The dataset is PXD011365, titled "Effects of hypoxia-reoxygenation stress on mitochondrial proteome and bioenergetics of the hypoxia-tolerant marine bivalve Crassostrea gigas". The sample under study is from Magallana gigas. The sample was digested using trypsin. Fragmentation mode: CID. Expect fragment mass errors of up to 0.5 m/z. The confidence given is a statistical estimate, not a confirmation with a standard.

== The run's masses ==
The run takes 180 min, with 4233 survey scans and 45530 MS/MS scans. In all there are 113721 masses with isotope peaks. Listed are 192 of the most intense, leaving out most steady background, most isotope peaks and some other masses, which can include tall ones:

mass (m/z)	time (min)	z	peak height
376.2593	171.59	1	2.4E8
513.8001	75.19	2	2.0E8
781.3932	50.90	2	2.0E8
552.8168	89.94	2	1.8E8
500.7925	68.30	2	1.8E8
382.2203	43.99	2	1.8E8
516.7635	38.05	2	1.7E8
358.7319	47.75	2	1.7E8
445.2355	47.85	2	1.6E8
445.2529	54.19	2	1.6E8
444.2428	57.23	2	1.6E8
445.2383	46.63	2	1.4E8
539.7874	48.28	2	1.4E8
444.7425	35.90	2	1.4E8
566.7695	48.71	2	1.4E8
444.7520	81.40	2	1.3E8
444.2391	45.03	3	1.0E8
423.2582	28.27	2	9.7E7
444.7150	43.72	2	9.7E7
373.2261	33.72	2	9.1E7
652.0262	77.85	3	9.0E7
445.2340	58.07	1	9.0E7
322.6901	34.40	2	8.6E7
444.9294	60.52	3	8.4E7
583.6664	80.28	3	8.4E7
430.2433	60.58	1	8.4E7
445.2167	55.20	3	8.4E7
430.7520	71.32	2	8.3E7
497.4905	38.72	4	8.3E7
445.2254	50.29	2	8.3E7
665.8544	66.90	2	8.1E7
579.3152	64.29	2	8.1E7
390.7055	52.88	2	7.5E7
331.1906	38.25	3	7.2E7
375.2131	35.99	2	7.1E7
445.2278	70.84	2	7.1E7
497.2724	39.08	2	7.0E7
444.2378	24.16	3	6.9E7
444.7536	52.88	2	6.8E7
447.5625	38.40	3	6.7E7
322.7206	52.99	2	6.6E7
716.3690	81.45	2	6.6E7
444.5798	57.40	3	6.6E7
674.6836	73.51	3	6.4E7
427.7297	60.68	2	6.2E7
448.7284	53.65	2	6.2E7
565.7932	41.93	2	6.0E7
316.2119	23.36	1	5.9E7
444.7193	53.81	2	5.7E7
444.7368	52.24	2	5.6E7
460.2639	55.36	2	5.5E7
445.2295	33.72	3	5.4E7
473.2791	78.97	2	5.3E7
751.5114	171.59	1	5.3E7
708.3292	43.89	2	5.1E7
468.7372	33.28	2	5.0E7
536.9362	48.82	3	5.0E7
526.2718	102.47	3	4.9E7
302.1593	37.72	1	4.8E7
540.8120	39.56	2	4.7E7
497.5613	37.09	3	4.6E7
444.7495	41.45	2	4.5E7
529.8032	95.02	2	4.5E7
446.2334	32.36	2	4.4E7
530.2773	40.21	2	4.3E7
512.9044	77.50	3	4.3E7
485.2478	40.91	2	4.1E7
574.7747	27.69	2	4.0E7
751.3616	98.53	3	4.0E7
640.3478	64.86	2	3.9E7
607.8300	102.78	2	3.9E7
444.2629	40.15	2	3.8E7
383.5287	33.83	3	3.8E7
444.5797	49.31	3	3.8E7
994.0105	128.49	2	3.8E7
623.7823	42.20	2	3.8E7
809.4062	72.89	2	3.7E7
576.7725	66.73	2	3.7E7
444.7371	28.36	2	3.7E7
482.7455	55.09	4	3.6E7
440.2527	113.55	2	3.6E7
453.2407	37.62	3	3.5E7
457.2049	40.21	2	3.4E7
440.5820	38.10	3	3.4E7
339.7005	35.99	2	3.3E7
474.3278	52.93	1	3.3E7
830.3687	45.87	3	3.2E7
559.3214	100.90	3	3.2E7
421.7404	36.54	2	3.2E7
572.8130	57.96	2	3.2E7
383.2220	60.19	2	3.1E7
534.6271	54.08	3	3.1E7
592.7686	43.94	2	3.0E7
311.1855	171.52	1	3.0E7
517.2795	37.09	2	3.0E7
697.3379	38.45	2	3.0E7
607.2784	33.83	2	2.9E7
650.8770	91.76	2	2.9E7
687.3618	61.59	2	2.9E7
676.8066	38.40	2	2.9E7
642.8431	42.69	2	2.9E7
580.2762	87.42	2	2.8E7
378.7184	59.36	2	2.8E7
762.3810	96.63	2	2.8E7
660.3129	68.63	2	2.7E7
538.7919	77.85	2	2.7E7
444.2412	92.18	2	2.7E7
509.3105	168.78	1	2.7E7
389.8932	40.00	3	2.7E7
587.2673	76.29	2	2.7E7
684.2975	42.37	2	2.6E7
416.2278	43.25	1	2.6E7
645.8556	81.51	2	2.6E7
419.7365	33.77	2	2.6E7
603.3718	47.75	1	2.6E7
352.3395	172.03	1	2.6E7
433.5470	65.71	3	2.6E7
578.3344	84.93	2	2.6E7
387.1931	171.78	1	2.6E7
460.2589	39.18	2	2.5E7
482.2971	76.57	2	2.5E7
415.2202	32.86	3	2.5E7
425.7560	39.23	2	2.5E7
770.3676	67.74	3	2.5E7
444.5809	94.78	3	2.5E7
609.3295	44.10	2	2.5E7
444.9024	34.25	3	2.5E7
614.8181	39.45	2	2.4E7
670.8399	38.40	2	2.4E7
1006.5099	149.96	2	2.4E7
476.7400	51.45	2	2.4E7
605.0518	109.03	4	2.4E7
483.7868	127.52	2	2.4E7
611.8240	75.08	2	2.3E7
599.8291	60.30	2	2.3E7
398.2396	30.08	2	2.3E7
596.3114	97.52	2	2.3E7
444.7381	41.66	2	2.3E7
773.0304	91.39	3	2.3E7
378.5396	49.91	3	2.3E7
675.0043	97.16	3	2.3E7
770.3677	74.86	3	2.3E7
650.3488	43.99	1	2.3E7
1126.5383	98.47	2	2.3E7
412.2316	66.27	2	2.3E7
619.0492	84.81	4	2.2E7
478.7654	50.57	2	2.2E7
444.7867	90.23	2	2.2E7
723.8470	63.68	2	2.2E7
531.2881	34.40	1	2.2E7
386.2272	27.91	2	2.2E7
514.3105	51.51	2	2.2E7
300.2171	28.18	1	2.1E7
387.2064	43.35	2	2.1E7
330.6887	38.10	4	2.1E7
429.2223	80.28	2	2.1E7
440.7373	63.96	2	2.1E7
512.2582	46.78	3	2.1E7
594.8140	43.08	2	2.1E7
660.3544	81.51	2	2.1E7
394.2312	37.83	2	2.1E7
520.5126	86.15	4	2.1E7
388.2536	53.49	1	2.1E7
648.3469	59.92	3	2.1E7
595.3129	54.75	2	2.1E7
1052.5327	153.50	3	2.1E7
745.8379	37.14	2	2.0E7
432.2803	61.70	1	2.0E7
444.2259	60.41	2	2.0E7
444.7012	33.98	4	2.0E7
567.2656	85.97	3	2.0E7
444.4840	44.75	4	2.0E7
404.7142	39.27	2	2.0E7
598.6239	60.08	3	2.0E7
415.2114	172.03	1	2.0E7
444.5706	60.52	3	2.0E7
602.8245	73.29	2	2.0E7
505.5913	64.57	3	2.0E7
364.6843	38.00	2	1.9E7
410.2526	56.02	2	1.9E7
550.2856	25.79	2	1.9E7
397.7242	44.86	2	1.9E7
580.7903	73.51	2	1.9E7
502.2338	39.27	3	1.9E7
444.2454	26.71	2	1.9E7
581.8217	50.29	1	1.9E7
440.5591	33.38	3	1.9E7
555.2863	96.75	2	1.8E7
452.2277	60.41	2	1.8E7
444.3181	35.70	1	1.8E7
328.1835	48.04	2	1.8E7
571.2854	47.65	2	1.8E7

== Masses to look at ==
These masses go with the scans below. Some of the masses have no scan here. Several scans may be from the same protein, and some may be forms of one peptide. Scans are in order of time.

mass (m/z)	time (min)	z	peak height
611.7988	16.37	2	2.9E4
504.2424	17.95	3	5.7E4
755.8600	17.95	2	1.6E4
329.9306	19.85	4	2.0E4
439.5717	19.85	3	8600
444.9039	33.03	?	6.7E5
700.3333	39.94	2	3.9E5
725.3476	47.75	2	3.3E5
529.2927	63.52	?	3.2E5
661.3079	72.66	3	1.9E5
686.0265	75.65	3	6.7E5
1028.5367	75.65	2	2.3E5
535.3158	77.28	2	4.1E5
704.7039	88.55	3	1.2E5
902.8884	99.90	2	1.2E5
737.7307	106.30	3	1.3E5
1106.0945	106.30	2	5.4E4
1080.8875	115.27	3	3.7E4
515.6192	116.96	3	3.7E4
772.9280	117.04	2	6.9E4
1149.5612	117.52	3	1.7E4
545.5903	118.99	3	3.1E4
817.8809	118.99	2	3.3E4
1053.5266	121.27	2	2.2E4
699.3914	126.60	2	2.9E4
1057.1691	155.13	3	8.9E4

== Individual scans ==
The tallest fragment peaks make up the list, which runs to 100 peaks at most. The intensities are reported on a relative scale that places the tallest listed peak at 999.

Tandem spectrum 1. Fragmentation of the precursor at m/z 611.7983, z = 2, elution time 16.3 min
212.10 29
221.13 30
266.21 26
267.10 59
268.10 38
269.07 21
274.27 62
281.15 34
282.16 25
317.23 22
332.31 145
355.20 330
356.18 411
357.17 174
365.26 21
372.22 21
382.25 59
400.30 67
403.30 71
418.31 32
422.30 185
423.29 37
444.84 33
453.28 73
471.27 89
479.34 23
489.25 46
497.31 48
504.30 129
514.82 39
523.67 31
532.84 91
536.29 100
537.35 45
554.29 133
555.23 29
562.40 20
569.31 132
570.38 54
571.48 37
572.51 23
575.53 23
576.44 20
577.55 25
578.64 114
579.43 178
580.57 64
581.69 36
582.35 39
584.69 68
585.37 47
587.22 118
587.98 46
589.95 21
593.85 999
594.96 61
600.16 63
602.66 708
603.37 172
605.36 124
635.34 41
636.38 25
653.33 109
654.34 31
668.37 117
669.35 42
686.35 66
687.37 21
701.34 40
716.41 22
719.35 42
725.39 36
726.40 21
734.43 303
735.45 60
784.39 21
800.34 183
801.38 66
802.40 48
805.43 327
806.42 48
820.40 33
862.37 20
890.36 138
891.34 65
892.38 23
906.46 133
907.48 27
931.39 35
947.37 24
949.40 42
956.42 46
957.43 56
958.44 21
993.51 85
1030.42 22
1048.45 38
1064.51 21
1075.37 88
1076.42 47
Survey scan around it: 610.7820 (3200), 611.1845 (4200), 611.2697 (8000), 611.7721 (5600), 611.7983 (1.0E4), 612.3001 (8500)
Peptide call: GTASTAETTEVR
Confidence: 0.99
Protein: Talin-1 (A0A8W8NQ89, Magallana gigas)
Annotation: 274.27 -> y(2)+, 403.30 -> y(3)+, 504.30 -> y(4)+, 605.36 -> y(5)+, 734.43 -> y(6)+, 805.43 -> y(7)+, 906.46 -> y(8)+, 993.51 -> y(9)+, 1064.51 -> y(10)+, 532.84 -> y(10)++, 317.23 -> b(4)+, 489.25 -> b(6)+, 719.35 -> b(8)+, 820.40 -> b(9)+, 949.40 -> b(10)+, 1048.45 -> b(11)+, 716.41 -> y(6)-H2O+, 212.10 -> b(3)-H2O+, 400.30 -> b(5)-H2O+, 471.27 -> b(6)-H2O+, 701.34 -> b(8)-H2O+, 931.39 -> b(10)-H2O+, 1030.42 -> b(11)-H2O+, 602.66 -> prec-H2O++, 735.45 -> y(6)+ M+1, 806.42 -> y(7)+ M+1, 907.48 -> y(8)+ M+1

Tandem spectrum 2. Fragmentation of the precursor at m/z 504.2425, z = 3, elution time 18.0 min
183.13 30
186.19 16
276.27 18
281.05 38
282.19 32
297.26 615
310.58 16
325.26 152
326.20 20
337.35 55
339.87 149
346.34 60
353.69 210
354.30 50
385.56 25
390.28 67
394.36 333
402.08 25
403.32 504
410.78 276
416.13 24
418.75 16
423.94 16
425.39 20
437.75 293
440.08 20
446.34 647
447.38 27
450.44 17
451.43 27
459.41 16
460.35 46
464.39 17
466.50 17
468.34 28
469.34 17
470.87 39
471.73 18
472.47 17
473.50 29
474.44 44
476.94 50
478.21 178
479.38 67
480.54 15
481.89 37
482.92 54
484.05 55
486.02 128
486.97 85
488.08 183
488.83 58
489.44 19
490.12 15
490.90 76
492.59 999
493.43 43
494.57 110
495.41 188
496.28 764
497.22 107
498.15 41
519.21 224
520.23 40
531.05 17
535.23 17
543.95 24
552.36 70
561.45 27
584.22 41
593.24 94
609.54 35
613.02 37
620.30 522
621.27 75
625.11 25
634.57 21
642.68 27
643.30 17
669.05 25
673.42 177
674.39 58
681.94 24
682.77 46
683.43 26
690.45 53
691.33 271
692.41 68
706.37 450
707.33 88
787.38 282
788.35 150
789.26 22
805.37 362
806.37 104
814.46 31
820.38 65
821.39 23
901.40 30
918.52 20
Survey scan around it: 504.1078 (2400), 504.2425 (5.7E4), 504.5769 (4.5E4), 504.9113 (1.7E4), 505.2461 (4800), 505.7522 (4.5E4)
Peptide call: HAESAPINATENEK
Confidence: 0.99
Protein: Sodium-dependent phosphate transport protein 2B (CGI_10019440, K1RQV0, Magallana gigas)
Annotation: 390.28 -> y(3)+, 519.21 -> y(4)+, 620.30 -> y(5)+, 691.33 -> y(6)+, 805.37 -> y(7)+, 403.32 -> y(7)++, 918.52 -> y(8)+, 496.28 -> b(5)+, 593.24 -> b(6)+, 297.26 -> b(6)++, 706.37 -> b(7)+, 353.69 -> b(7)++, 820.38 -> b(8)+, 410.78 -> b(8)++, 446.34 -> b(9)++, 682.77 -> b(13)++, 673.42 -> y(6)-H2O+, 787.38 -> y(7)-H2O+, 394.36 -> y(7)-H2O++, 478.21 -> b(5)-H2O+, 479.38 -> b(5)-H2O+ M+1, 497.22 -> b(5)+ M+1, 520.23 -> y(4)+ M+1, 621.27 -> y(5)+ M+1, 674.39 -> y(6)-H2O+ M+1, 692.41 -> y(6)+ M+1, 707.33 -> b(7)+ M+1, 788.35 -> y(7)-H2O+ M+1, 806.37 -> y(7)+ M+1, 821.39 -> b(8)+ M+1

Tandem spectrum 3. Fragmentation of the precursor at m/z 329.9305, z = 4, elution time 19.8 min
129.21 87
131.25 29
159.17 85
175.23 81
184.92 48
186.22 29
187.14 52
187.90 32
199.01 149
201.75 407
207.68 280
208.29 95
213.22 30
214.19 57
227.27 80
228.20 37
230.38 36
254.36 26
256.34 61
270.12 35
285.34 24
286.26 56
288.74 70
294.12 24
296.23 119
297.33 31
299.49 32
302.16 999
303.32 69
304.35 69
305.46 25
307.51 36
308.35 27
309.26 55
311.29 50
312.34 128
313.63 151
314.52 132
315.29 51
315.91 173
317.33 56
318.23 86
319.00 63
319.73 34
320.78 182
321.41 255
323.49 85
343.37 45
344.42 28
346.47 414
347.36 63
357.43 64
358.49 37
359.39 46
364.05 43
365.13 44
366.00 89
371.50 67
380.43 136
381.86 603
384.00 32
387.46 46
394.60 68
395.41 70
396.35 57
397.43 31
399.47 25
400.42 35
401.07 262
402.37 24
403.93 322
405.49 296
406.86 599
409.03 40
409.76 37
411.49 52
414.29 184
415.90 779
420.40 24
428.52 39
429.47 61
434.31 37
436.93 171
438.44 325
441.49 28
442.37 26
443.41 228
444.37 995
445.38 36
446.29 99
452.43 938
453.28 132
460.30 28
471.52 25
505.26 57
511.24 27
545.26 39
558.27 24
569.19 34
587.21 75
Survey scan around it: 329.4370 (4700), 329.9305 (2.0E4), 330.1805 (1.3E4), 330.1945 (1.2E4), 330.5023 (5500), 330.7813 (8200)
Peptide call: VKADPDSVAMKR
Confidence: 0.99
Protein: Talin-1 (A0A8W8NQ89, Magallana gigas)
Annotation: 175.23 -> y(1)+, 434.31 -> y(3)+, 505.26 -> y(4)+, 346.47 -> y(6)++, 403.93 -> y(7)++, 452.43 -> y(8)++, 302.16 -> y(8)+++, 414.29 -> b(4)+, 207.68 -> b(4)++, 511.24 -> b(5)+, 313.63 -> b(6)++, 381.86 -> b(11)+++, 406.86 -> b(8)++ or y(11)+++

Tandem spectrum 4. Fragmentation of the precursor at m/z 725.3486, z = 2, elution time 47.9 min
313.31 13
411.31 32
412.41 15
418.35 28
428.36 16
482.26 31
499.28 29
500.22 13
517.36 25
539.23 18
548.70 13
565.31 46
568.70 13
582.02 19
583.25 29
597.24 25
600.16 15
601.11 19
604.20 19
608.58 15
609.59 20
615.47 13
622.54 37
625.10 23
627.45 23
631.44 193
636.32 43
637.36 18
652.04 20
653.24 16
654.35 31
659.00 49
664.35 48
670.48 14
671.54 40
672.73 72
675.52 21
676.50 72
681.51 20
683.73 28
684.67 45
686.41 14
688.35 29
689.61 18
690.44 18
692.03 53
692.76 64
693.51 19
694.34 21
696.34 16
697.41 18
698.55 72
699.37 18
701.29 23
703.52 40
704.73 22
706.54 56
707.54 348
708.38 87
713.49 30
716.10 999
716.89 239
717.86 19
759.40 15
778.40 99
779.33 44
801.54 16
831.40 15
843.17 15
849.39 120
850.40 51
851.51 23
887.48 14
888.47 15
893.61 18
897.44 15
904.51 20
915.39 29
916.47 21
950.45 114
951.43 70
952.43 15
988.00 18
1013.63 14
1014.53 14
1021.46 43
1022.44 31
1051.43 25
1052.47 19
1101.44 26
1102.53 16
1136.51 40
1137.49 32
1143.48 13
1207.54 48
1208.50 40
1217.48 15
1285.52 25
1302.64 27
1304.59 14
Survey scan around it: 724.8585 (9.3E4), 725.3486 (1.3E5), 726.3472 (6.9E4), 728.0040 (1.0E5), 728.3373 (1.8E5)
Peptide call: QLADATANM(+15.99)VEAAK via the M+1 peak
Confidence: 0.65
Other possibilities: Q(+0.98)LADATANM(+15.99)VEAAK (0.20); QLADATAN(+0.98)M(+15.99)VEAAK (0.05)
Protein: Talin-1 (A0A8W8NQ89, Magallana gigas)
Annotation (best match): 418.35 -> y(4)+, 517.36 -> y(5)+, 664.35 -> y(6)+, 778.40 -> y(7)+, 849.39 -> y(8)+, 950.45 -> y(9)+, 1021.46 -> y(10)+, 1136.51 -> y(11)+, 1207.54 -> y(12)+, 411.31 -> b(4)-NH3+, 482.26 -> b(5)-NH3+, 583.25 -> b(6)-NH3+, 654.35 -> b(7)-NH3+, 915.39 -> b(9)-NH3+, 1285.52 -> b(13)-NH3+, 716.10 -> prec-H2O++, 779.33 -> y(7)+ M+1, 850.40 -> y(8)+ M+1, 916.47 -> b(9)-NH3+ M+1, 951.43 -> y(9)+ M+1, 1022.44 -> y(10)+ M+1, 1137.49 -> y(11)+ M+1, 1208.50 -> y(12)+ M+1

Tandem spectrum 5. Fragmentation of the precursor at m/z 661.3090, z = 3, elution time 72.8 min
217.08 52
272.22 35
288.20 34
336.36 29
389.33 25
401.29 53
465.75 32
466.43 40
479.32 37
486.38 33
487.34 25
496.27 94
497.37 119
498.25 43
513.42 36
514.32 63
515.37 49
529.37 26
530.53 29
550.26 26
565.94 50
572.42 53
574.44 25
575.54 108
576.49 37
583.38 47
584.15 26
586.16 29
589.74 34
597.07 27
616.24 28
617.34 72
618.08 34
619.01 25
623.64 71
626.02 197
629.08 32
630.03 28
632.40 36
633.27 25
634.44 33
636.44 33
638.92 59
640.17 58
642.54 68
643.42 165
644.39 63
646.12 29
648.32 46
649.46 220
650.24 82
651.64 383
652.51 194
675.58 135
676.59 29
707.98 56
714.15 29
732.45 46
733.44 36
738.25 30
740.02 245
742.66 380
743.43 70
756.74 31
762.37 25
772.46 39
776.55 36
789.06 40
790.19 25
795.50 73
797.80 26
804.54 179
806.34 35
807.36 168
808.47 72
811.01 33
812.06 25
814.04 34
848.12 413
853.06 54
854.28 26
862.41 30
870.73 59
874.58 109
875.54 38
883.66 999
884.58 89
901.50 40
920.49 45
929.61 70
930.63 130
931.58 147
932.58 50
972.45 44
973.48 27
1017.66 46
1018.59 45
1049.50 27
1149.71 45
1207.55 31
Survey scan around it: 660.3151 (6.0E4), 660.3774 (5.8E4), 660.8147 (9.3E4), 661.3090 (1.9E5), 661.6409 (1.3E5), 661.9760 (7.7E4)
Peptide call: unknown

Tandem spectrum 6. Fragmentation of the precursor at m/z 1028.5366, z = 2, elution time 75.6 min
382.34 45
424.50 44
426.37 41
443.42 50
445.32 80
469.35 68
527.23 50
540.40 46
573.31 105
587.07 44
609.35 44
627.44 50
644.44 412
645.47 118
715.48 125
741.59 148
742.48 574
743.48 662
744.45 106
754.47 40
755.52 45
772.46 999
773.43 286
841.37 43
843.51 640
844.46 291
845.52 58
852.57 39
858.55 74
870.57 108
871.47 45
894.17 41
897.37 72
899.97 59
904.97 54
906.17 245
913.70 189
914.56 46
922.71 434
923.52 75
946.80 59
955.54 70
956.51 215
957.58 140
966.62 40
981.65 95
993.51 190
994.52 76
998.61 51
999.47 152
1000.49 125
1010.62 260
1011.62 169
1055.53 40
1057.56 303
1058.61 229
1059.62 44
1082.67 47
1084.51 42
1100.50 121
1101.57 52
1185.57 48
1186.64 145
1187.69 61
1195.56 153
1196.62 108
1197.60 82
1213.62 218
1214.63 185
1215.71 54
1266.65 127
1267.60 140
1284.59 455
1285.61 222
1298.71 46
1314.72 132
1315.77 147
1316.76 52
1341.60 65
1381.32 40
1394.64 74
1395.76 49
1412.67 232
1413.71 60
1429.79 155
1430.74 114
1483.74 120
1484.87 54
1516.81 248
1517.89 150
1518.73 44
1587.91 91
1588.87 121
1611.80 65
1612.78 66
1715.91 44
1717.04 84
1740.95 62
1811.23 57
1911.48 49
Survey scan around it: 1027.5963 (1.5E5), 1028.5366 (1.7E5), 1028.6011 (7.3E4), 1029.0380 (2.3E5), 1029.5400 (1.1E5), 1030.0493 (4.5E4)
Peptide call: LVQGAASDQETLAGAAQQAVK
Confidence: 0.99
Protein: Talin-1 (A0A8W8NQ89, Magallana gigas)
Annotation: 445.32 -> y(4)+, 573.31 -> y(5)+, 644.44 -> y(6)+, 715.48 -> y(7)+, 772.46 -> y(8)+, 843.51 -> y(9)+, 956.51 -> y(10)+, 1057.56 -> y(11)+, 1186.64 -> y(12)+, 1314.72 -> y(13)+, 1429.79 -> y(14)+, 1516.81 -> y(15)+, 1587.91 -> y(16)+, 1715.91 -> y(18)+, 858.55 -> y(18)++, 922.71 -> y(19)++, 469.35 -> b(5)+, 540.40 -> b(6)+, 742.48 -> b(8)+, 870.57 -> b(9)+, 999.47 -> b(10)+, 1100.50 -> b(11)+, 1213.62 -> b(12)+, 1284.59 -> b(13)+, 1341.60 -> b(14)+, 1412.67 -> b(15)+, 1483.74 -> b(16)+, 1611.80 -> b(17)+, 754.47 -> y(8)-H2O+, 913.70 -> y(19)-H2O++, 609.35 -> b(7)-H2O+, 852.57 -> b(9)-H2O+, 1082.67 -> b(11)-H2O+, 1195.56 -> b(12)-H2O+, 1266.65 -> b(13)-H2O+, 1267.60 -> b(13)-NH3+, 1394.64 -> b(15)-H2O+, 645.47 -> y(6)+ M+1, 773.43 -> y(8)+ M+1, 844.46 -> y(9)+ M+1, 871.47 -> b(9)+ M+1, 957.58 -> y(10)+ M+1, 1058.61 -> y(11)+ M+1, 1101.57 -> b(11)+ M+1, 1187.69 -> y(12)+ M+1, 1214.63 -> b(12)+ M+1, 1285.61 -> b(13)+ M+1, 1413.71 -> b(15)+ M+1, 1430.74 -> y(14)+ M+1, 1484.87 -> b(16)+ M+1, 1517.89 -> y(15)+ M+1, 1612.78 -> b(17)+ M+1

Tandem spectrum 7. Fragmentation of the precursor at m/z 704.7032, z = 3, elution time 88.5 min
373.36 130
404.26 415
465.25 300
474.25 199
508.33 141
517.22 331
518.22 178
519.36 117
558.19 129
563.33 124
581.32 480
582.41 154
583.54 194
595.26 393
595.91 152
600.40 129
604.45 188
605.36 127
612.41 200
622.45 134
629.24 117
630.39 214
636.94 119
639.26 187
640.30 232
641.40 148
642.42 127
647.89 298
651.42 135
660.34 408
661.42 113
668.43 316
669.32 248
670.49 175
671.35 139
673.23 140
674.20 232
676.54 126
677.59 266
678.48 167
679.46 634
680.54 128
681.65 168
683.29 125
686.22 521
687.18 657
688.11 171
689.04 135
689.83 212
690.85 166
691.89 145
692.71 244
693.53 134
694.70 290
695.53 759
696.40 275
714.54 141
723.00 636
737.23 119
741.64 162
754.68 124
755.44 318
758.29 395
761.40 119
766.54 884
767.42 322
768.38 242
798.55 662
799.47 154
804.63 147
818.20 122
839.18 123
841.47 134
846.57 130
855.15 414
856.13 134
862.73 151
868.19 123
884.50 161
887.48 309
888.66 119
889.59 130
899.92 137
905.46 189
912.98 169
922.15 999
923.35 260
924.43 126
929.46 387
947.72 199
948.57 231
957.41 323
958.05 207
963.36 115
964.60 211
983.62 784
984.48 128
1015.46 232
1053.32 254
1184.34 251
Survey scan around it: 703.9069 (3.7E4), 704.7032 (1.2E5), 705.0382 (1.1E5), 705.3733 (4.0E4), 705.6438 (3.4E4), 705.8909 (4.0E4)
Peptide call: VVAPTISSPAC(+71.04)QEQLIDAAK
Confidence: 0.75
Other possibilities: something else (0.25)
Protein: Talin-1 (A0A8W8NQ89, Magallana gigas), if the peptide is right
Annotation: 404.26 -> y(4)+, 517.22 -> y(5)+, 630.39 -> y(6)+, 887.48 -> y(8)+, 1015.46 -> y(9)+, 595.26 -> y(10)++, 679.46 -> y(12)++, 723.00 -> y(13)++, 766.54 -> y(14)++, 922.15 -> y(17)++, 957.41 -> y(18)++, 581.32 -> b(6)+, 668.43 -> b(7)+, 755.44 -> b(8)+, 798.55 -> b(15)++, 855.15 -> b(16)++, 983.62 -> b(19)++, 612.41 -> y(6)-H2O+, 563.33 -> b(6)-H2O+, 582.41 -> b(6)+ M+1, 888.66 -> y(8)+ M+1

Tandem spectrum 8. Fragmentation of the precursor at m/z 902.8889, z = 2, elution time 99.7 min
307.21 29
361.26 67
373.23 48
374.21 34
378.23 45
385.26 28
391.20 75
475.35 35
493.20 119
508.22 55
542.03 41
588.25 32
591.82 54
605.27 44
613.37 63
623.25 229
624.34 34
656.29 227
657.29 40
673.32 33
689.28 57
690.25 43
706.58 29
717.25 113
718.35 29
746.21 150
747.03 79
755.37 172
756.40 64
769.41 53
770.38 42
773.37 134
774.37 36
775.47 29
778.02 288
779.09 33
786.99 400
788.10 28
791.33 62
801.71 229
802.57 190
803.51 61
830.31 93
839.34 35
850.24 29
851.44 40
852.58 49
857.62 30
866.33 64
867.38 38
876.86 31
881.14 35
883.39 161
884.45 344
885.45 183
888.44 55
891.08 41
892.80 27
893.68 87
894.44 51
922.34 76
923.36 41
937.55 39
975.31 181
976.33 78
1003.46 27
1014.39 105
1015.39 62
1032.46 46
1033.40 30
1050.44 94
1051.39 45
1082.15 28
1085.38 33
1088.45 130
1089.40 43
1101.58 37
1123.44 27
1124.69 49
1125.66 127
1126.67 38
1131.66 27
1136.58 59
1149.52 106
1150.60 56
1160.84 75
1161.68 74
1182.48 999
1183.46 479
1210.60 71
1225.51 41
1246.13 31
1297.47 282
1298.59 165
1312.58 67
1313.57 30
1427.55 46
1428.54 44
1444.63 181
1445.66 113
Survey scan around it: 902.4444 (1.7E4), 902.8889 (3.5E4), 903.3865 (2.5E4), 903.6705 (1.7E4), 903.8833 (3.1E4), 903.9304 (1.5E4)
Peptide call: TMQFDPAMQVYDAC(+57.02)K
Confidence: 0.99
Protein: Talin-1 (A0A8W8NQ89, Magallana gigas)
Annotation: 307.21 -> y(2)+, 378.23 -> y(3)+, 493.20 -> y(4)+, 656.29 -> y(5)+, 755.37 -> y(6)+, 883.39 -> y(7)+, 1014.39 -> y(8)+, 1085.38 -> y(9)+, 1182.48 -> y(10)+, 1297.47 -> y(11)+, 1444.63 -> y(12)+, 786.99 -> y(13)++, 508.22 -> b(4)+, 623.25 -> b(5)+, 791.33 -> b(7)+, 922.34 -> b(8)+, 1050.44 -> b(9)+, 1149.52 -> b(10)+, 1312.58 -> b(11)+, 866.33 -> y(7)-NH3+, 778.02 -> y(13)-H2O++, 605.27 -> b(5)-H2O+, 773.37 -> b(7)-H2O+, 1032.46 -> b(9)-H2O+, 893.68 -> prec-H2O++, 624.34 -> b(5)+ M+1, 657.29 -> y(5)+ M+1, 756.40 -> y(6)+ M+1, 867.38 -> y(7)-NH3+ M+1, 923.36 -> b(8)+ M+1, 1015.39 -> y(8)+ M+1, 1051.39 -> b(9)+ M+1, 1150.60 -> b(10)+ M+1, 1183.46 -> y(10)+ M+1, 1298.59 -> y(11)+ M+1, 1313.57 -> b(11)+ M+1, 1445.66 -> y(12)+ M+1

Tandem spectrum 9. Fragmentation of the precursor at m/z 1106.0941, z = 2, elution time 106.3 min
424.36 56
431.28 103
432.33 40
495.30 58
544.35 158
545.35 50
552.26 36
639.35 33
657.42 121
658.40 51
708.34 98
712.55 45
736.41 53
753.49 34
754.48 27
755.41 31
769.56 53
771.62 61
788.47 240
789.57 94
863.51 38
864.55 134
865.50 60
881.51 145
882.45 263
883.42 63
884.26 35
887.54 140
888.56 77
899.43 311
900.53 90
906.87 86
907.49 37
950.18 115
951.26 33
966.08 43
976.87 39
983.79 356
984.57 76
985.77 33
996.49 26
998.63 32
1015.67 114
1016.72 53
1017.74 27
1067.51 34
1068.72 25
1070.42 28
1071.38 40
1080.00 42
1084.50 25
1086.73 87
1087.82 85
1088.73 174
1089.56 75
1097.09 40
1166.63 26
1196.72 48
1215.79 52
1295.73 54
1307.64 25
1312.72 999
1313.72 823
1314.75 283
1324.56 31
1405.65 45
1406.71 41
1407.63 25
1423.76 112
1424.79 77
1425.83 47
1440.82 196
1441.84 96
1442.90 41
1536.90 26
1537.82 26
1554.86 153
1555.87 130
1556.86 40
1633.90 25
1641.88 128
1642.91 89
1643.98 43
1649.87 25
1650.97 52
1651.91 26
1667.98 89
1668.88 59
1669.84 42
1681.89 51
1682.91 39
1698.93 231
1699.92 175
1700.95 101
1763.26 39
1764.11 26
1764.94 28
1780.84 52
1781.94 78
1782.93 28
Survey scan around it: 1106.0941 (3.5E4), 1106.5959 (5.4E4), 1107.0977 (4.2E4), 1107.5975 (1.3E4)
Peptide call: LGAASLGSNQPEAQVMIINAVK
Confidence: 0.99
Protein: Talin-1 (A0A8W8NQ89, Magallana gigas)
Annotation: 431.28 -> y(4)+, 544.35 -> y(5)+, 788.47 -> y(7)+, 887.54 -> y(8)+, 1015.67 -> y(9)+, 1086.73 -> y(10)+, 1215.79 -> y(11)+, 1312.72 -> y(12)+, 1440.82 -> y(13)+, 1554.86 -> y(14)+, 1641.88 -> y(15)+, 1698.93 -> y(16)+, 950.18 -> y(18)++, 899.43 -> b(10)+, 996.49 -> b(11)+, 1196.72 -> b(13)+, 1423.76 -> b(15)+, 1667.98 -> b(17)+, 998.63 -> y(9)-NH3+, 1295.73 -> y(12)-NH3+, 1681.89 -> y(16)-NH3+, 495.30 -> b(6)-H2O+, 552.26 -> b(7)-H2O+, 753.49 -> b(9)-H2O+, 881.51 -> b(10)-H2O+, 882.45 -> b(10)-NH3+, 1307.64 -> b(14)-NH3+, 1405.65 -> b(15)-H2O+, 1649.87 -> b(17)-H2O+, 657.42 -> b(8)+ or y(6)+, 1097.09 -> prec-H2O++, 432.33 -> y(4)+ M+1, 545.35 -> y(5)+ M+1, 789.57 -> y(7)+ M+1, 883.42 -> b(10)-NH3+ M+1, 888.56 -> y(8)+ M+1, 900.53 -> b(10)+ M+1, 1016.72 -> y(9)+ M+1, 1313.72 -> y(12)+ M+1, 1424.79 -> b(15)+ M+1, 1441.84 -> y(13)+ M+1, 1555.87 -> y(14)+ M+1, 1642.91 -> y(15)+ M+1, 1668.88 -> b(17)+ M+1, 1682.91 -> y(16)-NH3+ M+1, 1699.92 -> y(16)+ M+1

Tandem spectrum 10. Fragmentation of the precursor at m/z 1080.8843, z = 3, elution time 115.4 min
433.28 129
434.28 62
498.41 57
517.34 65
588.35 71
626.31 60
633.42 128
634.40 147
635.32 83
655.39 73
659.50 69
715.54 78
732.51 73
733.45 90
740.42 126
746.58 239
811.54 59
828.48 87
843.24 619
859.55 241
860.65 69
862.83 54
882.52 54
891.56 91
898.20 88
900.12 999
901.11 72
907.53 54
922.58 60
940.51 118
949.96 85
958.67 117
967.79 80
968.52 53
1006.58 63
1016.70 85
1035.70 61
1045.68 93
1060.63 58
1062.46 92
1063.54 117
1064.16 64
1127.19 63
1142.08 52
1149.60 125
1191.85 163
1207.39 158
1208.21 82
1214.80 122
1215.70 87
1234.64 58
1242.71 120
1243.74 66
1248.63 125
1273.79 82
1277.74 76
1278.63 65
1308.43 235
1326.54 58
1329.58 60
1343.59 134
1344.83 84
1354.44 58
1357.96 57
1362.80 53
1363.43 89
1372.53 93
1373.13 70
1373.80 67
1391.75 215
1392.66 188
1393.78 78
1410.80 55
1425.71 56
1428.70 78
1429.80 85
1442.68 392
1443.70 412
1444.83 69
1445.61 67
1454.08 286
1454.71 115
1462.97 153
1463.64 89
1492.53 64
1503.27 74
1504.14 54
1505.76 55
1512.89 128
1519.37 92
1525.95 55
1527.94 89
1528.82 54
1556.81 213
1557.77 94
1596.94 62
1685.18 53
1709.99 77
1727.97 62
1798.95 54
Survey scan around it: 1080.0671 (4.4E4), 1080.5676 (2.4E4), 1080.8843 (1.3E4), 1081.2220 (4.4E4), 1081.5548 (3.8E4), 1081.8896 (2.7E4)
Peptide call: ANQAIQMAC(+57.02)QNLVNPASSQQQVLSAATVVAK
Confidence: 0.99
Protein: Talin-1 (A0A8W8NQ89, Magallana gigas)
Annotation: 517.34 -> y(5)+, 588.35 -> y(6)+, 659.50 -> y(7)+, 746.58 -> y(8)+, 859.55 -> y(9)+, 958.67 -> y(10)+, 1214.80 -> y(12)+, 1429.80 -> y(14)+, 715.54 -> y(14)++, 843.24 -> y(17)++, 1798.95 -> y(18)+, 900.12 -> y(18)++, 1063.54 -> y(21)++, 1127.19 -> y(22)++, 1207.39 -> y(23)++, 1242.71 -> y(24)++, 1308.43 -> y(25)++, 1372.53 -> y(26)++, 1428.70 -> y(27)++, 498.41 -> b(5)+, 626.31 -> b(6)+, 828.48 -> b(8)+, 1343.59 -> b(12)+, 1442.68 -> b(13)+, 1556.81 -> b(14)+, 1142.08 -> b(21)++, 1191.85 -> b(22)++, 1362.80 -> b(26)++, 1462.97 -> b(28)++, 1519.37 -> y(29)-H2O++, 740.42 -> b(7)-NH3+, 1326.54 -> b(12)-NH3+, 1425.71 -> b(13)-NH3+, 949.96 -> b(18)++ or y(19)++, 860.65 -> y(9)+ M+1, 1215.70 -> y(12)+ M+1, 1443.70 -> b(13)+ M+1, 1557.77 -> b(14)+ M+1

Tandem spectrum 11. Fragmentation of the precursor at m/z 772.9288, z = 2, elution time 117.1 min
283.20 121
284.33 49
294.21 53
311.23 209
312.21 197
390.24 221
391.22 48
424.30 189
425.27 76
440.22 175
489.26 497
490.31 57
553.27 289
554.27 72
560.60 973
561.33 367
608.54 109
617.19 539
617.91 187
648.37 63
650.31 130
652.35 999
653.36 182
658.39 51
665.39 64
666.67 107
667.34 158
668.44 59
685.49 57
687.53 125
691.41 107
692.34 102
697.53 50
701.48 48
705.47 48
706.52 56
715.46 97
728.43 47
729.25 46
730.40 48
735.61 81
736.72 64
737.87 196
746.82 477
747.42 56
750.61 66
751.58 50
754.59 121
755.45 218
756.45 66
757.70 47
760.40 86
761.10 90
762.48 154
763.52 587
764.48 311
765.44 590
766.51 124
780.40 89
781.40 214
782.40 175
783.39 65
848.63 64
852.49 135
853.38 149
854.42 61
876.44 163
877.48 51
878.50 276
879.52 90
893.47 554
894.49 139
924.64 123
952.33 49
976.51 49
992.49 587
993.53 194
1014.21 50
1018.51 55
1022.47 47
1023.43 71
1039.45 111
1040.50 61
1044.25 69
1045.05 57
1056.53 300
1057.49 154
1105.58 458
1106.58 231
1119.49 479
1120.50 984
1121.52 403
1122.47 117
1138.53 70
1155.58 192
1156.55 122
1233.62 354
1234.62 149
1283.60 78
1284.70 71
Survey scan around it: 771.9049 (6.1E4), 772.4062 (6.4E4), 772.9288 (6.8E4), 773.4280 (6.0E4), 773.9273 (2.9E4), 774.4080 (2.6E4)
Peptide call: DPVQLNLLYVQSR
Confidence: 0.99
Protein: Talin-1 (A0A8W8NQ89, Magallana gigas)
Annotation: 390.24 -> y(3)+, 489.26 -> y(4)+, 652.35 -> y(5)+, 765.44 -> y(6)+, 878.50 -> y(7)+, 992.49 -> y(8)+, 1105.58 -> y(9)+, 1233.62 -> y(10)+, 617.19 -> y(10)++, 715.46 -> y(12)++, 440.22 -> b(4)+, 553.27 -> b(5)+, 667.34 -> b(6)+, 780.40 -> b(7)+, 893.47 -> b(8)+, 1056.53 -> b(9)+, 1155.58 -> b(10)+, 1283.60 -> b(11)+, 747.42 -> y(6)-H2O+, 294.21 -> b(3)-H2O+, 650.31 -> b(6)-NH3+, 762.48 -> b(7)-H2O+, 876.44 -> b(8)-NH3+, 1039.45 -> b(9)-NH3+, 1138.53 -> b(10)-NH3+, 391.22 -> y(3)+ M+1, 490.31 -> y(4)+ M+1, 554.27 -> b(5)+ M+1, 653.36 -> y(5)+ M+1, 668.44 -> b(6)+ M+1, 766.51 -> y(6)+ M+1, 877.48 -> b(8)-NH3+ M+1, 879.52 -> y(7)+ M+1, 894.49 -> b(8)+ M+1, 993.53 -> y(8)+ M+1, 1040.50 -> b(9)-NH3+ M+1, 1057.49 -> b(9)+ M+1, 1106.58 -> y(9)+ M+1, 1156.55 -> b(10)+ M+1, 1234.62 -> y(10)+ M+1, 1284.70 -> b(11)+ M+1

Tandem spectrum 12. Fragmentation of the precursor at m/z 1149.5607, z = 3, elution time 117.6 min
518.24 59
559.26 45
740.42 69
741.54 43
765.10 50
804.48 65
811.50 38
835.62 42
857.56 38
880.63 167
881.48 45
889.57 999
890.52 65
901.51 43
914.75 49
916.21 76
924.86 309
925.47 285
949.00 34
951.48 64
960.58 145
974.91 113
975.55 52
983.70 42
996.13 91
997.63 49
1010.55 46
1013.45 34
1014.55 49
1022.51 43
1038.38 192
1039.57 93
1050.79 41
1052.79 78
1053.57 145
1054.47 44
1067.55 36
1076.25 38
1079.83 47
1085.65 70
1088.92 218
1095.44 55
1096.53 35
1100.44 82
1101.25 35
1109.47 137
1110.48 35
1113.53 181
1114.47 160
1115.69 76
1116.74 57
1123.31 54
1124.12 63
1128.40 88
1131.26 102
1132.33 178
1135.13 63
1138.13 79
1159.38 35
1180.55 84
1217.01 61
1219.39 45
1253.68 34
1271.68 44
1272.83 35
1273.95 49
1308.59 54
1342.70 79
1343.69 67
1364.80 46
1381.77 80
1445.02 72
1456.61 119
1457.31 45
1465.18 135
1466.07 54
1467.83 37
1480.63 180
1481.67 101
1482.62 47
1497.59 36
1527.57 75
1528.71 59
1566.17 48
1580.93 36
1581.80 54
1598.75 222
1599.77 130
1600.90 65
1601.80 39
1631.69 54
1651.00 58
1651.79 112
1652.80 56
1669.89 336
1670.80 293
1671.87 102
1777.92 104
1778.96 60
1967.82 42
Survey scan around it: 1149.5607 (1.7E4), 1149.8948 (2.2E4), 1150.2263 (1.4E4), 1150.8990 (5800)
Peptide call: EFIQPASQLVSAANAAAPTVGDQAASM(+15.99)NMNQAVK
Confidence: 0.90
Other possibilities: EFIQPASQLVSAANAAAPTVGDQAASMNM(+15.99)NQAVK (0.10)
The peaks do not settle the modification site.
Protein: Talin-1 (A0A8W8NQ89, Magallana gigas)
Annotation (best match): 559.26 -> y(5)+, 804.48 -> y(7)+, 1038.38 -> y(9)+, 1109.47 -> y(10)+, 1180.55 -> y(11)+, 1308.59 -> y(12)+, 1480.63 -> y(14)+, 1777.92 -> y(17)+, 889.57 -> y(17)++, 924.86 -> y(18)++, 960.58 -> y(19)++, 996.13 -> y(20)++, 1088.92 -> y(22)++, 1124.12 -> y(23)++, 1217.01 -> y(25)++, 1465.18 -> y(30)++, 518.24 -> b(4)+, 901.51 -> b(8)+, 1014.55 -> b(9)+, 1113.53 -> b(10)+, 1271.68 -> b(12)+, 1342.70 -> b(13)+, 1598.75 -> b(16)+, 1669.89 -> b(17)+, 1253.68 -> b(12)-H2O+, 1581.80 -> b(16)-NH3+, 1651.79 -> b(17)-H2O+, 974.91 -> b(20)-H2O++, 1039.57 -> y(9)+ M+1, 1110.48 -> y(10)+ M+1, 1114.47 -> b(10)+ M+1, 1272.83 -> b(12)+ M+1, 1343.69 -> b(13)+ M+1, 1481.67 -> y(14)+ M+1, 1599.77 -> b(16)+ M+1, 1670.80 -> b(17)+ M+1, 1778.96 -> y(17)+ M+1

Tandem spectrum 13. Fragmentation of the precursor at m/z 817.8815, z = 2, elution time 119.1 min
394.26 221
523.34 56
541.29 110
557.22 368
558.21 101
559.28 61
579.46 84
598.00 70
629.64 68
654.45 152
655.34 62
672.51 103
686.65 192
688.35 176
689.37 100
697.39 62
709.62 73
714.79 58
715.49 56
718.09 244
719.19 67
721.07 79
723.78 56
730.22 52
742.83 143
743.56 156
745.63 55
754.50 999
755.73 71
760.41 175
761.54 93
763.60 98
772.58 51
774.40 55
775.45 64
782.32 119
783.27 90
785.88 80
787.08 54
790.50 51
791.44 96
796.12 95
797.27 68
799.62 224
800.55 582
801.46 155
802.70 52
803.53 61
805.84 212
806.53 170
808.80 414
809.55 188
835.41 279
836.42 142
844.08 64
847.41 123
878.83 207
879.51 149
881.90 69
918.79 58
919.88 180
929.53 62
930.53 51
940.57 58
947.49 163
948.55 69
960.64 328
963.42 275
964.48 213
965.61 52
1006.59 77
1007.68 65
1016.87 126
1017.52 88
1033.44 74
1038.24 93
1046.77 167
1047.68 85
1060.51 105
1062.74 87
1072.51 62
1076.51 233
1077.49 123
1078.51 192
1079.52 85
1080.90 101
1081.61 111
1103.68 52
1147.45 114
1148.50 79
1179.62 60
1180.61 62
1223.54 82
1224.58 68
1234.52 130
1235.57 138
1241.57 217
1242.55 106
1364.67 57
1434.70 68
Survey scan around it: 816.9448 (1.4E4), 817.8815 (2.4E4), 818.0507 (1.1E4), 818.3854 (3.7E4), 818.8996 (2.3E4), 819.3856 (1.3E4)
Peptide call: TVAESALQFMYSC(+57.02)K
Confidence: 0.99
Protein: Talin-1 (A0A8W8NQ89, Magallana gigas)
Annotation: 394.26 -> y(3)+, 557.22 -> y(4)+, 688.35 -> y(5)+, 835.41 -> y(6)+, 963.42 -> y(7)+, 1076.51 -> y(8)+, 1147.45 -> y(9)+, 1234.52 -> y(10)+, 1434.70 -> y(12)+, 718.09 -> y(12)++, 559.28 -> b(6)+, 672.51 -> b(7)+, 800.55 -> b(8)+, 947.49 -> b(9)+, 1078.51 -> b(10)+, 1241.57 -> b(11)+, 541.29 -> b(6)-H2O+, 654.45 -> b(7)-H2O+, 782.32 -> b(8)-H2O+, 929.53 -> b(9)-H2O+, 1060.51 -> b(10)-H2O+, 1223.54 -> b(11)-H2O+, 808.80 -> prec-H2O++, 558.21 -> y(4)+ M+1, 655.34 -> b(7)-H2O+ M+1, 689.37 -> y(5)+ M+1, 801.46 -> b(8)+ M+1, 836.42 -> y(6)+ M+1, 948.55 -> b(9)+ M+1, 964.48 -> y(7)+ M+1, 1077.49 -> y(8)+ M+1, 1079.52 -> b(10)+ M+1, 1148.50 -> y(9)+ M+1, 1242.55 -> b(11)+ M+1

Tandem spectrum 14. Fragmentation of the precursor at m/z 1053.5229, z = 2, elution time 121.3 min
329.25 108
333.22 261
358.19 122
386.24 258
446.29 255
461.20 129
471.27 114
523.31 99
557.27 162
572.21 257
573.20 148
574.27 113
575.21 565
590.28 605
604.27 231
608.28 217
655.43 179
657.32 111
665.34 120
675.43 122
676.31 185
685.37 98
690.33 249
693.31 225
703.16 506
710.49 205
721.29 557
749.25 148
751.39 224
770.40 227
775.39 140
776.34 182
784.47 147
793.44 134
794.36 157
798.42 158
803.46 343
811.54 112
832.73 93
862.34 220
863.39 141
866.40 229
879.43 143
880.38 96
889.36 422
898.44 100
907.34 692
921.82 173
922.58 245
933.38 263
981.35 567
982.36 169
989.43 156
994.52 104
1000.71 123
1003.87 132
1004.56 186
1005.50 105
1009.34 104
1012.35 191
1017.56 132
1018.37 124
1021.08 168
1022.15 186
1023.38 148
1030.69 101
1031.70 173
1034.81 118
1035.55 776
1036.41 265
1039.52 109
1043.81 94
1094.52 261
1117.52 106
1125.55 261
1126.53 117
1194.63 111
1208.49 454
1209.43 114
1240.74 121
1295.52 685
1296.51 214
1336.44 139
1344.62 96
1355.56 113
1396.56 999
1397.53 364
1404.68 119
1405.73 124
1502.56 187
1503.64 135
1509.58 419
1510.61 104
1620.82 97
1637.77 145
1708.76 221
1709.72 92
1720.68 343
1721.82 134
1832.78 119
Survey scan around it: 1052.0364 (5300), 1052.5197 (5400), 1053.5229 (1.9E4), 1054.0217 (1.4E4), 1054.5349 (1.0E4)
Peptide call: VGAAVAQITSNIDDFSQDVR
Confidence: 0.99
Protein: Talin-1 (A0A8W8NQ89, Magallana gigas)
Annotation: 604.27 -> y(5)+, 751.39 -> y(6)+, 866.40 -> y(7)+, 981.35 -> y(8)+, 1094.52 -> y(9)+, 1208.49 -> y(10)+, 1295.52 -> y(11)+, 1396.56 -> y(12)+, 1509.58 -> y(13)+, 1637.77 -> y(14)+, 1708.76 -> y(15)+, 710.49 -> b(8)+, 811.54 -> b(9)+, 898.44 -> b(10)+, 1012.35 -> b(11)+, 1125.55 -> b(12)+, 1240.74 -> b(13)+, 1355.56 -> b(14)+, 1502.56 -> b(15)+, 1832.78 -> b(18)+, 693.31 -> b(8)-NH3+, 793.44 -> b(9)-H2O+, 794.36 -> b(9)-NH3+, 994.52 -> b(11)-H2O+, 982.36 -> y(8)+ M+1, 1126.53 -> b(12)+ M+1, 1209.43 -> y(10)+ M+1, 1296.51 -> y(11)+ M+1, 1397.53 -> y(12)+ M+1, 1503.64 -> b(15)+ M+1, 1510.61 -> y(13)+ M+1, 1709.72 -> y(15)+ M+1

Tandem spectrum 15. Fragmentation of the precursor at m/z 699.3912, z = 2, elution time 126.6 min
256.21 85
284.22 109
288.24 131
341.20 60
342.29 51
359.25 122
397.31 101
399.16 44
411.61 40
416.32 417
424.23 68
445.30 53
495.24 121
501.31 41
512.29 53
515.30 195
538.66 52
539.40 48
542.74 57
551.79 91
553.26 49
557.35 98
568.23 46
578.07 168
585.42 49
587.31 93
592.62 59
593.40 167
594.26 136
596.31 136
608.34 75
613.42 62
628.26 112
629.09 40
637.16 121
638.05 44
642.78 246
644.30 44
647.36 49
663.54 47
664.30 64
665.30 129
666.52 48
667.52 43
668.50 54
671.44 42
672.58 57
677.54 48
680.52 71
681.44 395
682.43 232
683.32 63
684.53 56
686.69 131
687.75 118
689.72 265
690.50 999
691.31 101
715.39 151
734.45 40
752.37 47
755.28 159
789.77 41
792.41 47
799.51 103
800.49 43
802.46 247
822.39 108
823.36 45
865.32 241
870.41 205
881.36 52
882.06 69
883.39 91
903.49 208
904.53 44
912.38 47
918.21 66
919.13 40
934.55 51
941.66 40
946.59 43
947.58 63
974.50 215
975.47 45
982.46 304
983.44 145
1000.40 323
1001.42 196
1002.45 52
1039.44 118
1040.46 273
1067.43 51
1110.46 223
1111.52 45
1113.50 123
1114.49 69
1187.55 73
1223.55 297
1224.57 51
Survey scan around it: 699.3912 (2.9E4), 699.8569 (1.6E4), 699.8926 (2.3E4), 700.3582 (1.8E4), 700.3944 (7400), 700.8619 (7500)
Peptide call: (-17.03)-QLAQATSSLVGAIR
Confidence: 0.99
Protein: Talin-1 (A0A8W8NQ89, Magallana gigas)
Annotation: 288.24 -> y(2)+, 359.25 -> y(3)+, 416.32 -> y(4)+, 515.30 -> y(5)+, 628.26 -> y(6)+, 715.39 -> y(7)+, 802.46 -> y(8)+, 903.49 -> y(9)+, 974.50 -> y(10)+, 551.79 -> y(11)++, 587.31 -> y(12)++, 424.23 -> b(4)+, 495.24 -> b(5)+, 596.31 -> b(6)+, 683.32 -> b(7)+, 883.39 -> b(9)+, 982.46 -> b(10)+, 1039.44 -> b(11)+, 1110.46 -> b(12)+, 1223.55 -> b(13)+, 341.20 -> y(3)-H2O+, 399.16 -> y(4)-NH3+, 665.30 -> b(7)-H2O+, 752.37 -> b(8)-H2O+, 865.32 -> b(9)-H2O+, 568.23 -> a(6)+, 690.50 -> prec-H2O++, 629.09 -> y(6)+ M+1, 904.53 -> y(9)+ M+1, 975.47 -> y(10)+ M+1, 983.44 -> b(10)+ M+1, 1111.52 -> b(12)+ M+1, 1224.57 -> b(13)+ M+1

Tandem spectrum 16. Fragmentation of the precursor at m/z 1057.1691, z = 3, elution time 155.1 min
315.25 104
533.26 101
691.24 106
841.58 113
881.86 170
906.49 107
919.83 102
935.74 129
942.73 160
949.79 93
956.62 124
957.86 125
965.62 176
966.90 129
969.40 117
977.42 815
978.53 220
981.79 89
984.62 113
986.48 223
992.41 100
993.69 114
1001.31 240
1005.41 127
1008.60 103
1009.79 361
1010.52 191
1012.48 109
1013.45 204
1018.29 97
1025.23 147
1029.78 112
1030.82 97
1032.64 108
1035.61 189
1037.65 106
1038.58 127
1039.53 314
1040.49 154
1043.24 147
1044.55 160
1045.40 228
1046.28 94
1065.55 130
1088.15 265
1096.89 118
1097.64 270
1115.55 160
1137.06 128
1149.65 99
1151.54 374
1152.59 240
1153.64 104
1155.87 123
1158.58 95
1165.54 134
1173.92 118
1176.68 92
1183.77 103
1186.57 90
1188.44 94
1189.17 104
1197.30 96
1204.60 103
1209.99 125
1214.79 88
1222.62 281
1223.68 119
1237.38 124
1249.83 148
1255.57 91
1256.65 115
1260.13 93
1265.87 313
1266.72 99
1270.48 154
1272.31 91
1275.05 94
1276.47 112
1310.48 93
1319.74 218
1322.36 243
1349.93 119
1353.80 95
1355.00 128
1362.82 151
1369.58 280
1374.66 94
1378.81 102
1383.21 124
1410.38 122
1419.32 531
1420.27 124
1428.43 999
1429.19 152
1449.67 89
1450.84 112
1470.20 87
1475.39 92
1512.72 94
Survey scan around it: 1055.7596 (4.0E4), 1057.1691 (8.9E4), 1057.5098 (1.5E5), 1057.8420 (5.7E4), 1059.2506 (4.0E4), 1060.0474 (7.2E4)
Peptide call: not identified

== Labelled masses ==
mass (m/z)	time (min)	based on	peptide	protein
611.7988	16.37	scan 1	GTASTAETTEVR	Talin-1 (A0A8W8NQ89)
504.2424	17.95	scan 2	HAESAPINATENEK	Sodium-dependent phosphate transport protein 2B (K1RQV0)
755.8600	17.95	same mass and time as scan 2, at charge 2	HAESAPINATENEK	Sodium-dependent phosphate transport protein 2B (K1RQV0)
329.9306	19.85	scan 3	VKADPDSVAMKR	Talin-1 (A0A8W8NQ89)
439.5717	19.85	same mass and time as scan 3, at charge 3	VKADPDSVAMKR	Talin-1 (A0A8W8NQ89)
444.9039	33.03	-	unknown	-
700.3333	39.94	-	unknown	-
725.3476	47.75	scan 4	QLADATANM(+15.99)VEAAK via the M+1 peak (modification uncertain)	Talin-1 (A0A8W8NQ89)
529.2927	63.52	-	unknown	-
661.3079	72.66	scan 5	unknown	-
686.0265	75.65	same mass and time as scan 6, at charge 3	LVQGAASDQETLAGAAQQAVK	Talin-1 (A0A8W8NQ89)
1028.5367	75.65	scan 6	LVQGAASDQETLAGAAQQAVK	Talin-1 (A0A8W8NQ89)
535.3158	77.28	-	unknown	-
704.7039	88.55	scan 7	VVAPTISSPAC(+71.04)QEQLIDAAK (uncertain)	Talin-1 (A0A8W8NQ89), if the peptide is right
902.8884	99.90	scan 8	TMQFDPAMQVYDAC(+57.02)K	Talin-1 (A0A8W8NQ89)
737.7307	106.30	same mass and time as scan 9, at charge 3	LGAASLGSNQPEAQVMIINAVK	Talin-1 (A0A8W8NQ89)
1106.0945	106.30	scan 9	LGAASLGSNQPEAQVMIINAVK	Talin-1 (A0A8W8NQ89)
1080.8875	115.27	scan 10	ANQAIQMAC(+57.02)QNLVNPASSQQQVLSAATVVAK	Talin-1 (A0A8W8NQ89)
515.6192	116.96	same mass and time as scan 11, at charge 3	DPVQLNLLYVQSR	Talin-1 (A0A8W8NQ89)
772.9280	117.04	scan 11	DPVQLNLLYVQSR	Talin-1 (A0A8W8NQ89)
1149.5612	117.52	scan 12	EFIQPASQLVSAANAAAPTVGDQAASM(+15.99)NMNQAVK (site uncertain)	Talin-1 (A0A8W8NQ89)
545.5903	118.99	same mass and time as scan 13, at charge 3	TVAESALQFMYSC(+57.02)K	Talin-1 (A0A8W8NQ89)
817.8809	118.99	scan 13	TVAESALQFMYSC(+57.02)K	Talin-1 (A0A8W8NQ89)
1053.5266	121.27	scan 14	VGAAVAQITSNIDDFSQDVR	Talin-1 (A0A8W8NQ89)
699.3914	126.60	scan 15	(-17.03)-QLAQATSSLVGAIR	Talin-1 (A0A8W8NQ89)
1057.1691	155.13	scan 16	unknown	-

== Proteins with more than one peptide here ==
- Scans 1, 3, 4, 6, 8, 9, 10, 11, 12, 13, 14 and 15: 12 peptides of Talin-1 (A0A8W8NQ89, Magallana gigas). These scans cover residues 18-32, 186-198, 559-578, 815-828, 849-862, 978-1011, 1456-1486, 1753-1766, 2019-2039, 2050-2071, 2207-2218 and 2438-2449 of its 2537 residues. Scan 7 may belong here too.